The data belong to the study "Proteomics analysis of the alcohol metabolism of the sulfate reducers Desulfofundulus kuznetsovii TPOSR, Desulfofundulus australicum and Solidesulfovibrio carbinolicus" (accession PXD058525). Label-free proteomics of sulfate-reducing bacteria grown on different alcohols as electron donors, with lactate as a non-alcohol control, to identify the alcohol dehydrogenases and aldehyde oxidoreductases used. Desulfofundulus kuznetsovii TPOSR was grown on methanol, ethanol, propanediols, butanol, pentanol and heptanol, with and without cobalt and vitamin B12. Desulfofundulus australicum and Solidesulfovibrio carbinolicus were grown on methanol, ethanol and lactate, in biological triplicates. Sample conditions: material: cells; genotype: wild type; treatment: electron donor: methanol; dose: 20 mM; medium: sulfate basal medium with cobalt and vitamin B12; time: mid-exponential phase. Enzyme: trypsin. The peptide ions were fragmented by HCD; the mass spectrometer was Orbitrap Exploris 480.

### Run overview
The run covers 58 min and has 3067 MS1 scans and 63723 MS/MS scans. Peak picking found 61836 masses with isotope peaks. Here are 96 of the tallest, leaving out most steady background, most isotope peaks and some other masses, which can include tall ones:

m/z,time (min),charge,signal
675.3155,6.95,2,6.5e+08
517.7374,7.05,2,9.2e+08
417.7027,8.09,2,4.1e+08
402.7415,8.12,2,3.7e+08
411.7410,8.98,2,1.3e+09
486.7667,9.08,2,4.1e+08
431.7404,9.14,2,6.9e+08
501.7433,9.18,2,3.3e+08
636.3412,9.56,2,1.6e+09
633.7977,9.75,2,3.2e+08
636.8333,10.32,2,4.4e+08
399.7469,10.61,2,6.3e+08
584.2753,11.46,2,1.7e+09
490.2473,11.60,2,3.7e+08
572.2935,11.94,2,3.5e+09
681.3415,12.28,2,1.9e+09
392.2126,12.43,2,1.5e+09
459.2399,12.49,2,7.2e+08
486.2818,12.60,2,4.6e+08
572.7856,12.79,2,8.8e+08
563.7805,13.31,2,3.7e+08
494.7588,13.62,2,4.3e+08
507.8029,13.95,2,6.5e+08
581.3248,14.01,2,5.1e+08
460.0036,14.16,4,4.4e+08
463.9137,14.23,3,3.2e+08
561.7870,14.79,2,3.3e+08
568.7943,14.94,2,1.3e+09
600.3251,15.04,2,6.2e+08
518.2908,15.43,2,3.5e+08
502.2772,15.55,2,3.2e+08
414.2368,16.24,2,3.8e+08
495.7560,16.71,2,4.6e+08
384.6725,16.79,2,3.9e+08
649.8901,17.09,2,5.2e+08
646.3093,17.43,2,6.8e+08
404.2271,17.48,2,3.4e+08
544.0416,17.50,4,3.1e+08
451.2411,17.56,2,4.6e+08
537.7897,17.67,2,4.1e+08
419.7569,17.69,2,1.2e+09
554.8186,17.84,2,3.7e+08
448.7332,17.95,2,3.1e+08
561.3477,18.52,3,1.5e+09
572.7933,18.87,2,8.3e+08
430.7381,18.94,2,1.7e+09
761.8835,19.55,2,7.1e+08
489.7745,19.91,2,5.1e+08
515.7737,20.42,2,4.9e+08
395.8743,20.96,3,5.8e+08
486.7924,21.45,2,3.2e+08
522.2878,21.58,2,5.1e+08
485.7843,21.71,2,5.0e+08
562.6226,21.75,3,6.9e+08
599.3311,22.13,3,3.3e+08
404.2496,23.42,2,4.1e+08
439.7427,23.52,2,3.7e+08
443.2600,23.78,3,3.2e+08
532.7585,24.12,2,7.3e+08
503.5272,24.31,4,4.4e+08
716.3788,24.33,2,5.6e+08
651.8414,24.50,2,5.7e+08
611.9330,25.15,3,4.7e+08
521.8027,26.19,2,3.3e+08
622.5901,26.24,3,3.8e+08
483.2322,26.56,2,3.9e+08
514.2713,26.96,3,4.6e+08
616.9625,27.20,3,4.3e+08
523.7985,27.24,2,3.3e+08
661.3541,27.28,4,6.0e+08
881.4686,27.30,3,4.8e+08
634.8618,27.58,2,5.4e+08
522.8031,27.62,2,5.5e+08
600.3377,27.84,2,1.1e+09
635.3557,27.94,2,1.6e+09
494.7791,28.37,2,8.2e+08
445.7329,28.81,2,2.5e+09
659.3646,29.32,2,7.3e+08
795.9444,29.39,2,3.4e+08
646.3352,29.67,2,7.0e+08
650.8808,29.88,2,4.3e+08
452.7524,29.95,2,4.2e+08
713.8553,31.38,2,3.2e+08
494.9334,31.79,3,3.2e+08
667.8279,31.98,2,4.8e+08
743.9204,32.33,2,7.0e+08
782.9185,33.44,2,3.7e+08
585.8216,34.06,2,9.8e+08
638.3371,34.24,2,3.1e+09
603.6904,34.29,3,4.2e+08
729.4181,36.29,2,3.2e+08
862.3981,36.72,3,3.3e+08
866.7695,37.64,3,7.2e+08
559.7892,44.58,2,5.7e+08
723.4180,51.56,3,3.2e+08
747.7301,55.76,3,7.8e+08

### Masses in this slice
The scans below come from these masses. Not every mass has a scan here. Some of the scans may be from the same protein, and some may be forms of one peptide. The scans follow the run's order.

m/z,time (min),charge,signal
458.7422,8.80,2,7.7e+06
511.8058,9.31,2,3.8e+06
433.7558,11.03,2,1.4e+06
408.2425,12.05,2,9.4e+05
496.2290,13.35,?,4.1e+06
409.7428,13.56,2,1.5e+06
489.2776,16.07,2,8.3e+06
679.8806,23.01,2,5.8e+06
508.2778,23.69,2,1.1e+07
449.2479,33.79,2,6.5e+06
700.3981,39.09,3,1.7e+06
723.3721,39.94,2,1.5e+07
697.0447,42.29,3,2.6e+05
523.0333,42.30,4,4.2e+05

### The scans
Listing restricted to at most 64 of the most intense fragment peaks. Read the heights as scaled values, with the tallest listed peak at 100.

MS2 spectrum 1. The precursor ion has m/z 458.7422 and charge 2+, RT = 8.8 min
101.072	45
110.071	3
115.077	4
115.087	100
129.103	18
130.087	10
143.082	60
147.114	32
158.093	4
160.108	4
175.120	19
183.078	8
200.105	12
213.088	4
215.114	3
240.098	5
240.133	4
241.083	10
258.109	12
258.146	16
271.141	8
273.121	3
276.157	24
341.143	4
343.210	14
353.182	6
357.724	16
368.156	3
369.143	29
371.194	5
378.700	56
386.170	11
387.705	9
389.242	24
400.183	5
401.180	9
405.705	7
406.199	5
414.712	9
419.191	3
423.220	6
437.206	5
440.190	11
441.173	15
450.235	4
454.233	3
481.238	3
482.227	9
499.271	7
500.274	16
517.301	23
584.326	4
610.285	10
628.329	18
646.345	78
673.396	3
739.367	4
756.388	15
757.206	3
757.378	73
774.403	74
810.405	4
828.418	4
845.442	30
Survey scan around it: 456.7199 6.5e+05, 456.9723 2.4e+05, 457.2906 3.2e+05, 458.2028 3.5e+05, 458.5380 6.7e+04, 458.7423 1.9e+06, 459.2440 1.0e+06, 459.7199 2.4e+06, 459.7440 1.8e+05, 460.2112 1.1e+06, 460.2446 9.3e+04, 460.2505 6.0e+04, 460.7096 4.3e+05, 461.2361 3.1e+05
Matched peaks: 147.114: y1, 276.157: y2, 389.242: y3, 517.301: y4, 646.345: y5, 774.403: y6, 387.705: y6^2, 845.442: y7, 423.220: y7^2, 143.082: b2, 271.141: b3, 400.183: b4, 129.103: y1-H2O, 130.087: y1-NH3, 258.146: y2-H2O, 500.274: y4-NH3, 628.329: y5-H2O, 756.388: y6-H2O, 757.378: y6-NH3, 378.700: y6-H2O^2, 828.418: y7-NH3, 414.712: y7-NH3^2, 115.087: a2, 200.105: int(AQ), 240.098: int(QE-H2O), 258.109: int(QE), 353.182: int(EQL-H2O), 368.156: int(QEQ-H2O), 371.194: int(EQL), 386.170: int(QEQ), 101.072: imm Q
Match: AAQEQLEK
How sure: high
Alternatives: n/a
From: Branched-chain amino acid ABC transporter substrate-binding protein (C3Y92_07870, A0A4P6HMG3, Solidesulfovibrio carbinolicus)

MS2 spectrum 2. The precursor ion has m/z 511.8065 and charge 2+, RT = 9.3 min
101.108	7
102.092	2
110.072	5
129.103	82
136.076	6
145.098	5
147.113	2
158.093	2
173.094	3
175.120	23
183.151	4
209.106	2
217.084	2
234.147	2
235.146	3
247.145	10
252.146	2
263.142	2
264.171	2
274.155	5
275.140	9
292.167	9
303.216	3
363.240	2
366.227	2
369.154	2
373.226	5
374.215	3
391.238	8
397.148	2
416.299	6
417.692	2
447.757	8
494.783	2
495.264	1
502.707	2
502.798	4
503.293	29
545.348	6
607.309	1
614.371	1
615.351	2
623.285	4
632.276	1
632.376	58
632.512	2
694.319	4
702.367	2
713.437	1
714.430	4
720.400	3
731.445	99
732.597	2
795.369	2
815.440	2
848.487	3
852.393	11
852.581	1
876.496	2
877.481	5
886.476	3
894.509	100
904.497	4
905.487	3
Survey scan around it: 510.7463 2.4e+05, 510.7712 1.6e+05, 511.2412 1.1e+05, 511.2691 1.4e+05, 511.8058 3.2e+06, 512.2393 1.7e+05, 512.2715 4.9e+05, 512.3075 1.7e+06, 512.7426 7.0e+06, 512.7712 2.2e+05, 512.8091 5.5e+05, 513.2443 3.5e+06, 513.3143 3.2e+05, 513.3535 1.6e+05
Matched peaks: 175.120: y1, 303.216: y2, 416.299: y3, 545.348: y4, 632.376: y5, 731.445: y6, 366.227: y6^2, 894.509: y7, 447.757: y7^2, 292.167: b2, 391.238: b3, 607.309: b5, 720.400: b6, 848.487: b7, 158.093: y1-NH3, 614.371: y5-H2O, 615.351: y5-NH3, 713.437: y6-H2O, 876.496: y7-H2O, 877.481: y7-NH3, 274.155: b2-H2O, 275.140: b2-NH3, 373.226: b3-H2O, 374.215: b3-NH3, 101.108: a1, 264.171: a2, 363.240: a3, 502.798: precursor-H2O^2, 503.293: precursor-NH3^2, 217.084: int(SE), 235.146: int(YV-CO), 263.142: int(YV), 136.076: imm Y
Match: KYVSELKR
How sure: high
Alternatives: n/a
From: Beta sliding clamp (C3Y92_00010, A0A4P6HEX7, Solidesulfovibrio carbinolicus)

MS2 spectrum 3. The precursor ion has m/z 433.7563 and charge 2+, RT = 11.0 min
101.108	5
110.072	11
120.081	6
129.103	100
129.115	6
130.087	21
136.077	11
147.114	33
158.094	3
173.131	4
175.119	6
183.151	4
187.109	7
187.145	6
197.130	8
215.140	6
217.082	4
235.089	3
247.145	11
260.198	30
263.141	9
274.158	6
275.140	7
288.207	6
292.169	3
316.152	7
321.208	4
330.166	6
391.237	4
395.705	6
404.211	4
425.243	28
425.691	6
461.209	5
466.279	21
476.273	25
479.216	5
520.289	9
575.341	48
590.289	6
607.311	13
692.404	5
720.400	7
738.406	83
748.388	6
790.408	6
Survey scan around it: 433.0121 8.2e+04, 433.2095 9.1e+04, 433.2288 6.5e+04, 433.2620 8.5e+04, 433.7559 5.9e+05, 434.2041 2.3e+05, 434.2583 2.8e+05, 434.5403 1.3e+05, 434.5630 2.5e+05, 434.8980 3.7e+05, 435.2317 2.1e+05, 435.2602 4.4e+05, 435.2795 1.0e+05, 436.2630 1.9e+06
Relative to scan 2, the neutral mass is about 156.10 Da lighter. The peaks in common include that scan's b2, b3, b5 and b6. Shifted by that mass: that scan's y2 to 147.114 (y1 here), y3 to 260.198 (y2 here), y5 to 476.273 (y4 here), y6 to 575.341 (y5 here), y7 to 738.406 (y6 here).
Matched peaks: 147.114: y1, 260.198: y2, 476.273: y4, 575.341: y5, 738.406: y6, 292.169: b2, 391.237: b3, 607.311: b5, 720.400: b6, 129.103: y1-H2O, 130.087: y1-NH3, 274.158: b2-H2O, 275.140: b2-NH3, 590.289: b5-NH3, 101.108: a1, 692.404: a6, 425.243: precursor-NH3^2, 187.109: int(VS), 217.082: int(SE), 263.141: int(YV), 316.152: int(VSE), 330.166: int(SEL), 479.216: int(YVSE), 136.077: imm Y
Match: KYVSELK
How sure: high
Alternatives: n/a
From: Beta sliding clamp (C3Y92_00010, A0A4P6HEX7, Solidesulfovibrio carbinolicus)

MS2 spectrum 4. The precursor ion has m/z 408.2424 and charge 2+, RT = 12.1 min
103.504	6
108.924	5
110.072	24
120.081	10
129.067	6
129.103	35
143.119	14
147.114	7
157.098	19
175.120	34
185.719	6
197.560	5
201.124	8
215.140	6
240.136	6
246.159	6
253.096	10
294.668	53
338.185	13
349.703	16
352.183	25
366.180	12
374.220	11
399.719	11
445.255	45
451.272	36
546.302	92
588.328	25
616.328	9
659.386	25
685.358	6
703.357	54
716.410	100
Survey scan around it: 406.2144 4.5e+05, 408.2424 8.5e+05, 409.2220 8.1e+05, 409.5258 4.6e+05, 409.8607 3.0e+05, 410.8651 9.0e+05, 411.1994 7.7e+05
Matched peaks: 175.120: y1, 246.159: y2, 374.220: y3, 445.255: y4, 546.302: y5, 659.386: y6, 716.410: y7, 157.098: b2, 349.703: y7-H2O^2, 129.103: a2, 215.140: int(LT)
Match: VGLTAQAR
How sure: high
Alternatives: n/a
From: Macrolide ABC transporter ATP-binding protein (C3Y92_12570, A0A4P6HN13, Solidesulfovibrio carbinolicus)

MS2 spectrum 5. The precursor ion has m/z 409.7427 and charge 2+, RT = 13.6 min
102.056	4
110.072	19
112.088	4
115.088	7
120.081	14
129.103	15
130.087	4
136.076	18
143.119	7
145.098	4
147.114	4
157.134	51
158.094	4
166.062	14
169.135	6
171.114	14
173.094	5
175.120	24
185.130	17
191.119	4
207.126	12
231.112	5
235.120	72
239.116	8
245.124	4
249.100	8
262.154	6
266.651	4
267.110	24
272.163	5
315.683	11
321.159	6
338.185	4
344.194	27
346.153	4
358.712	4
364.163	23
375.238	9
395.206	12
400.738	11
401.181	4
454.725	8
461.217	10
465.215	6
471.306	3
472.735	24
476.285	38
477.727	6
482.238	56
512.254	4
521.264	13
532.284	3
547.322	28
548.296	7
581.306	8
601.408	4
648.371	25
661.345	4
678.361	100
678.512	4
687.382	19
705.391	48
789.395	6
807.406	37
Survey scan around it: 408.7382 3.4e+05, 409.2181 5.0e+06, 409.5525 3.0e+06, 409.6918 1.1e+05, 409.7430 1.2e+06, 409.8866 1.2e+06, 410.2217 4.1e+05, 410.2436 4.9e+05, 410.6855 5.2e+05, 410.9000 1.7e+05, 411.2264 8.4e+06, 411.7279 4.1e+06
Matched peaks: 175.120: y1, 262.154: y2, 375.238: y3, 476.285: y4, 547.322: y5, 648.371: y6, 705.391: y7, 171.114: b2, 272.163: b3, 158.094: y1-NH3, 245.124: y2-NH3, 315.683: y6-H2O^2, 687.382: y7-H2O, 344.194: y7-H2O^2, 143.119: a2, 400.738: precursor-H2O^2, 112.088: imm R-NH3
Match: LGTATLSR
How sure: high
Alternatives: n/a
From: Metal-dependent phosphohydrolase (C3Y92_13525, A0A4P6HLW5, Solidesulfovibrio carbinolicus)
Further peaks fit a co-eluting peptide: LAPHEPVSGYR [z=3] - 185.130: b2, 338.185: y2, 395.206: y3, 482.238: y4, 581.306: y5, 678.361: y6, 807.406: y7

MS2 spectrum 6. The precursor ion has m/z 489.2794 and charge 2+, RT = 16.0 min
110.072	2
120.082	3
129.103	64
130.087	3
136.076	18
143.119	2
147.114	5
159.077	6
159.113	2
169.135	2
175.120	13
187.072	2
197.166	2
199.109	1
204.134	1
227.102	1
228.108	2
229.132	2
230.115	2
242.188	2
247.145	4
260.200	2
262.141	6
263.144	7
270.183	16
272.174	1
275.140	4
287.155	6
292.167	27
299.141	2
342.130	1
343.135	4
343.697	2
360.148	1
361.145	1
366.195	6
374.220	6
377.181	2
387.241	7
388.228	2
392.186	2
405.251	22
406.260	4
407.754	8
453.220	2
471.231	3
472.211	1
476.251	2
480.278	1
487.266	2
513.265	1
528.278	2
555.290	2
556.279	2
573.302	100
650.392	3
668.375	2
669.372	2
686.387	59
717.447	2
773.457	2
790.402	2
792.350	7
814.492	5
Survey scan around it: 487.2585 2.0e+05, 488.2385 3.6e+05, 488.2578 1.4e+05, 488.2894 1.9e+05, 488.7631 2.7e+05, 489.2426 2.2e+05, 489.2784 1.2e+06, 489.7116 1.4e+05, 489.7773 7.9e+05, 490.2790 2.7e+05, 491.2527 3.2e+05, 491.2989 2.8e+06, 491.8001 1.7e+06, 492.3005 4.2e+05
Matched peaks: 175.120: y1, 377.181: y3, 476.251: y4, 573.302: y5, 287.155: y5^2, 686.387: y6, 343.697: y6^2, 292.167: b2, 405.251: b3, 230.115: y4-NH3^2, 555.290: y5-H2O, 556.279: y5-NH3, 668.375: y6-H2O, 275.140: b2-NH3, 387.241: b3-H2O, 388.228: b3-NH3, 242.188: int(KL), 136.076: imm Y
Match: YKLPVSDR
How sure: high
Alternatives: n/a
From: Beta sliding clamp (C3Y92_00010, A0A4P6HEX7, Solidesulfovibrio carbinolicus)

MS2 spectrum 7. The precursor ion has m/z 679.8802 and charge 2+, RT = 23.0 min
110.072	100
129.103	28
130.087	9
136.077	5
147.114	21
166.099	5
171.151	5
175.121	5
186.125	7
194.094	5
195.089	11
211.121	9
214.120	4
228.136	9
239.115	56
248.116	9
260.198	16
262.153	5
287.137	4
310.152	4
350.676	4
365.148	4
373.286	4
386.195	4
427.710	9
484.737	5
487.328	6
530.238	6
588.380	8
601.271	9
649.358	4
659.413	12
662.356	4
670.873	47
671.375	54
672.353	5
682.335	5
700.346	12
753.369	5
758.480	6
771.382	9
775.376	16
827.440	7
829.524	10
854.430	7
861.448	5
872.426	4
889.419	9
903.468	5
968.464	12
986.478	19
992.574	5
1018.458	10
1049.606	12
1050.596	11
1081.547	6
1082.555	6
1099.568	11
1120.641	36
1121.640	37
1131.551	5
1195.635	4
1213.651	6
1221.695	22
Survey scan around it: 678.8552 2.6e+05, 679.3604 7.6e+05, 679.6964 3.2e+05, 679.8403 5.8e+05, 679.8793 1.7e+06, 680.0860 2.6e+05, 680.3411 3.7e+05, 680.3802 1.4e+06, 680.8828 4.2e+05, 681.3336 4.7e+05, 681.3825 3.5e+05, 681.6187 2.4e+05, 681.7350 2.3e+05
Matched peaks: nothing assigned
Match: unassigned

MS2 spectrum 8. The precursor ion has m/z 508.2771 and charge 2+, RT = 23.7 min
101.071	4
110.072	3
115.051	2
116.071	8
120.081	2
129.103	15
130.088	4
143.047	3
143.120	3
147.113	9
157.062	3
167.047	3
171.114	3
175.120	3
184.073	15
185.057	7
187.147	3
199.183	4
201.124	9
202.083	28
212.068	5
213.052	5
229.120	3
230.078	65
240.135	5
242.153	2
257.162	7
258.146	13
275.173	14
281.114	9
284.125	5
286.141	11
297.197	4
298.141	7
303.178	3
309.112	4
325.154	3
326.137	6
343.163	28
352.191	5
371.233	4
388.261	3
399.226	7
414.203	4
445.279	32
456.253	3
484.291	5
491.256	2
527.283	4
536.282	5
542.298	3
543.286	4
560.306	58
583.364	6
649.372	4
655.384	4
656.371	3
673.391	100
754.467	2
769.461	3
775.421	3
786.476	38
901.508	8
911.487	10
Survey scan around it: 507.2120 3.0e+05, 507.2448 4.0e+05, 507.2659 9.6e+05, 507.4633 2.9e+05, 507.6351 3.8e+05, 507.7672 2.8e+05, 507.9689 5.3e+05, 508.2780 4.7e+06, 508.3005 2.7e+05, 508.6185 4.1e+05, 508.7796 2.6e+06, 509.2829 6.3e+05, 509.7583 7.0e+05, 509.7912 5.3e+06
Matched peaks: 147.113: y1, 275.173: y2, 388.261: y3, 445.279: y4, 560.306: y5, 673.391: y6, 786.476: y7, 901.508: y8, 230.078: b2, 343.163: b3, 129.103: y1-H2O, 130.088: y1-NH3, 257.162: y2-H2O, 258.146: y2-NH3, 371.233: y3-NH3, 542.298: y5-H2O, 655.384: y6-H2O, 656.371: y6-NH3, 212.068: b2-H2O, 213.052: b2-NH3, 325.154: b3-H2O, 326.137: b3-NH3, 202.083: a2, 143.120: int(GL-CO), 171.114: int(GL), 201.124: int(DI-CO), 229.120: int(DI), 242.153: int(LQ), 286.141: int(IDG), 399.226: int(IIDG), 414.203: int(DGLQ), 101.071: imm Q
Match: NDIIDGLQK
How sure: high
Alternatives: n/a
From: Beta sliding clamp (C3Y92_00010, A0A4P6HEX7, Solidesulfovibrio carbinolicus)

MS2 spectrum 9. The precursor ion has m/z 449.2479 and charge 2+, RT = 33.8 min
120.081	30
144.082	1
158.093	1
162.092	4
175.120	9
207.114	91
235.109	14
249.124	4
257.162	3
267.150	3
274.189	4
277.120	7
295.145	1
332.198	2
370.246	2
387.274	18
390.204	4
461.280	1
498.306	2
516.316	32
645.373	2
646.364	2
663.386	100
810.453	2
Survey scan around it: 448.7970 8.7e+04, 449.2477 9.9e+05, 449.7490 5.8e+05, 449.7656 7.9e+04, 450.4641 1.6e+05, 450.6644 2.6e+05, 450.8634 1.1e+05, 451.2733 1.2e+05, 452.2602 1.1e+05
Matched peaks: 175.120: y1, 274.189: y2, 387.274: y3, 516.316: y4, 663.386: y5, 332.198: y5^2, 810.453: y6, 235.109: b2, 158.093: y1-NH3, 257.162: y2-NH3, 370.246: y3-NH3, 498.306: y4-H2O, 645.373: y5-H2O, 646.364: y5-NH3, 207.114: a2, 249.124: int(FE-CO), 267.150: int(FF-CO), 277.120: int(FE), 295.145: int(FF), 390.204: int(FEL), 120.081: imm F
Match: SFFELVR
How sure: high
Alternatives: n/a
From: Beta sliding clamp (C3Y92_00010, A0A4P6HEX7, Solidesulfovibrio carbinolicus)

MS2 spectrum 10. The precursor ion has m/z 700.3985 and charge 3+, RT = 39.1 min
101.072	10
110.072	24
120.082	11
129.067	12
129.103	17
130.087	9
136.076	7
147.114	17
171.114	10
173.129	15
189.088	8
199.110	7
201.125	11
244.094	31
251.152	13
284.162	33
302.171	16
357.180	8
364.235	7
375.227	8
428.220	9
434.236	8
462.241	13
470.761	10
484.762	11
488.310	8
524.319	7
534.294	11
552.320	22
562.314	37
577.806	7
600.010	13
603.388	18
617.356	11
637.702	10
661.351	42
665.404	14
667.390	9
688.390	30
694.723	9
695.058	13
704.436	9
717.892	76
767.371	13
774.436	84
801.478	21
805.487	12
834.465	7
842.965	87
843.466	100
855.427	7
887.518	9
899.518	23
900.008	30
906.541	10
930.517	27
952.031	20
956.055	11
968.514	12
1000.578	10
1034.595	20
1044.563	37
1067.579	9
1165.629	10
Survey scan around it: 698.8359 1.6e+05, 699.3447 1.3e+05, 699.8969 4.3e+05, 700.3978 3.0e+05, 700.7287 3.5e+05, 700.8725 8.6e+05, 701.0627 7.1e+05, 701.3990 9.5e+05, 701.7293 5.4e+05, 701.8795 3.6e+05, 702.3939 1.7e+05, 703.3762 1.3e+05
Matched peaks: 767.371: y7, 462.241: y8^2, 661.351: y12^2, 717.892: y13^2, 774.436: y14^2, 842.965: y15^2, 899.518: y16^2, 600.010: y16^3, 956.055: y17^2, 637.702: y17^3, 189.088: b2, 302.171: b3, 552.320: b5, 665.404: b6, 284.162: b3-H2O, 524.319: a5, 694.723: precursor-NH3^3, 171.114: int(LG), 199.110: int(PT), 251.152: int(LH), 364.235: int(LLH), 110.072: imm H, 136.076: imm Y, 695.058: precursor-NH3^3 13C, 843.466: y15^2 13C
Match: STLLHILGLLDRPTSGSYR
How sure: fairly high
Alternatives: n/a
From: Macrolide ABC transporter ATP-binding protein (C3Y92_12570, A0A4P6HN13, Solidesulfovibrio carbinolicus)
Further peaks fit a co-eluting peptide: GADLNELAELVEK [z=2] - 129.067: b2, 147.114: y1, 244.094: b3, 357.180: b4, 375.227: y3, 488.310: y4, 617.356: y5, 688.390: y6, 801.478: y7, 930.517: y8, 1044.563: y9

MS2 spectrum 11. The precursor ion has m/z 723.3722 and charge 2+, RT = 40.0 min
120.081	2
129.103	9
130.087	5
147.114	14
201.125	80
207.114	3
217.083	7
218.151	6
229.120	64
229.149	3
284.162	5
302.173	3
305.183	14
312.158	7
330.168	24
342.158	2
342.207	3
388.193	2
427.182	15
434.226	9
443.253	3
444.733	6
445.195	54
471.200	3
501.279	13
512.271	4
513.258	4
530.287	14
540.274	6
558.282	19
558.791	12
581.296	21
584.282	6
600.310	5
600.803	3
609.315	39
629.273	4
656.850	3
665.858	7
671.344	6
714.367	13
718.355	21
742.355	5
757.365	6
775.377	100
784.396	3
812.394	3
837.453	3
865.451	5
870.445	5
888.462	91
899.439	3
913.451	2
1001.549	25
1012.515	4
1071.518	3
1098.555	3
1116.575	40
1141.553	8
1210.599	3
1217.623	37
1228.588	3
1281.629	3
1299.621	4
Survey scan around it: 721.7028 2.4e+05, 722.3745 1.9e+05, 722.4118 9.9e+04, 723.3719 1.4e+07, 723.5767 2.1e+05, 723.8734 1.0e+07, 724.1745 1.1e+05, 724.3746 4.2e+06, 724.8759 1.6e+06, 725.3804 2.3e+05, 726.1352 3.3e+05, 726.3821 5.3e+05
Matched peaks: 147.114: y1, 218.151: y2, 305.183: y3, 434.226: y4, 581.296: y5, 718.355: y6, 775.377: y7, 388.193: y7^2, 888.462: y8, 444.733: y8^2, 1001.549: y9, 501.279: y9^2, 1116.575: y10, 558.791: y10^2, 1217.623: y11, 609.315: y11^2, 665.858: y12^2, 229.120: b2, 330.168: b3, 445.195: b4, 558.282: b5, 865.451: b8, 1012.515: b9, 1141.553: b10, 1228.588: b11, 1299.621: b12, 129.103: y1-H2O, 130.087: y1-NH3, 757.365: y7-H2O, 870.445: y8-H2O, 1098.555: y10-H2O, 600.310: y11-H2O^2, 600.803: y11-NH3^2, 656.850: y12-H2O^2, 312.158: b3-H2O, 427.182: b4-H2O, 540.274: b5-H2O, 1281.629: b12-H2O, 201.125: a2, 302.173: a3, 530.287: a5, 837.453: a8, 714.367: precursor-H2O^2, 217.083: int(TD), 342.158: int(GHF), 342.207: int(DIL), 443.253: int(LTDI), 471.200: int(GHFE), 120.081: imm F
Match: DLTDILGHFESAK
How sure: high
Alternatives: n/a
From: Beta sliding clamp (C3Y92_00010, A0A4P6HEX7, Solidesulfovibrio carbinolicus)

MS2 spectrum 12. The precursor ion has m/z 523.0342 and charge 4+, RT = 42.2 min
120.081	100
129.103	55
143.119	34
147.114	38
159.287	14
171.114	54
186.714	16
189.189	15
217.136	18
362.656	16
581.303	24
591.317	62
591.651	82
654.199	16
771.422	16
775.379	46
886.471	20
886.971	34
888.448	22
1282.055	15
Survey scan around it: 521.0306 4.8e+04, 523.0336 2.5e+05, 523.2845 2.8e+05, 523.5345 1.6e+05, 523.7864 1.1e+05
Compared with scan 11, this peptide measures about 643.38 Da heavier. Recurring here: that scan's y1, y5 and y7.
Matched peaks: 147.114: y1, 581.303: y5, 775.379: y7, 886.471: y16^2, 591.317: y16^3, 171.114: b2, 129.103: y1-H2O, 143.119: a2, 120.081: imm F, 591.651: y16^3 13C, 886.971: y16^2 13C
Match: VAFPTKDLTDILGHFESAK
How sure: fairly high
Alternatives: n/a
From: Beta sliding clamp (C3Y92_00010, A0A4P6HEX7, Solidesulfovibrio carbinolicus)

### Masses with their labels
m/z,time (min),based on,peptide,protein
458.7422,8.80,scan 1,AAQEQLEK,Branched-chain amino acid ABC transporter substrate-binding protein (A0A4P6HMG3)
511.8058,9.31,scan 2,KYVSELKR,Beta sliding clamp (A0A4P6HEX7)
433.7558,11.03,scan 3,KYVSELK,Beta sliding clamp (A0A4P6HEX7)
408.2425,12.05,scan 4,VGLTAQAR,Macrolide ABC transporter ATP-binding protein (A0A4P6HN13)
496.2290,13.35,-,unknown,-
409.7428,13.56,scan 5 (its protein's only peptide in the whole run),LGTATLSR,Metal-dependent phosphohydrolase (A0A4P6HLW5) (rests on one peptide)
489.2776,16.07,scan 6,YKLPVSDR,Beta sliding clamp (A0A4P6HEX7)
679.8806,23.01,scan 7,unknown,-
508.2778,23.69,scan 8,NDIIDGLQK,Beta sliding clamp (A0A4P6HEX7)
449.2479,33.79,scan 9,SFFELVR,Beta sliding clamp (A0A4P6HEX7)
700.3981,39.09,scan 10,STLLHILGLLDRPTSGSYR,Macrolide ABC transporter ATP-binding protein (A0A4P6HN13)
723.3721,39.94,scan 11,DLTDILGHFESAK,Beta sliding clamp (A0A4P6HEX7)
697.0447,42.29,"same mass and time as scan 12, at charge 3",VAFPTKDLTDILGHFESAK,Beta sliding clamp (A0A4P6HEX7)
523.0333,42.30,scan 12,VAFPTKDLTDILGHFESAK,Beta sliding clamp (A0A4P6HEX7)

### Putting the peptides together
- Scans 2, 3, 6, 8, 9, 11 and 12: 7 peptides of Beta sliding clamp (C3Y92_00010, A0A4P6HEX7, Solidesulfovibrio carbinolicus). These scans cover residues 8-16, 73-79, 106-113, 203-210 and 336-354 of its 397 residues.
- Scans 4 and 10: 2 peptides of Macrolide ABC transporter ATP-binding protein (C3Y92_12570, A0A4P6HN13, Solidesulfovibrio carbinolicus). These scans cover residues 57-75 and 141-148 of its 234 residues.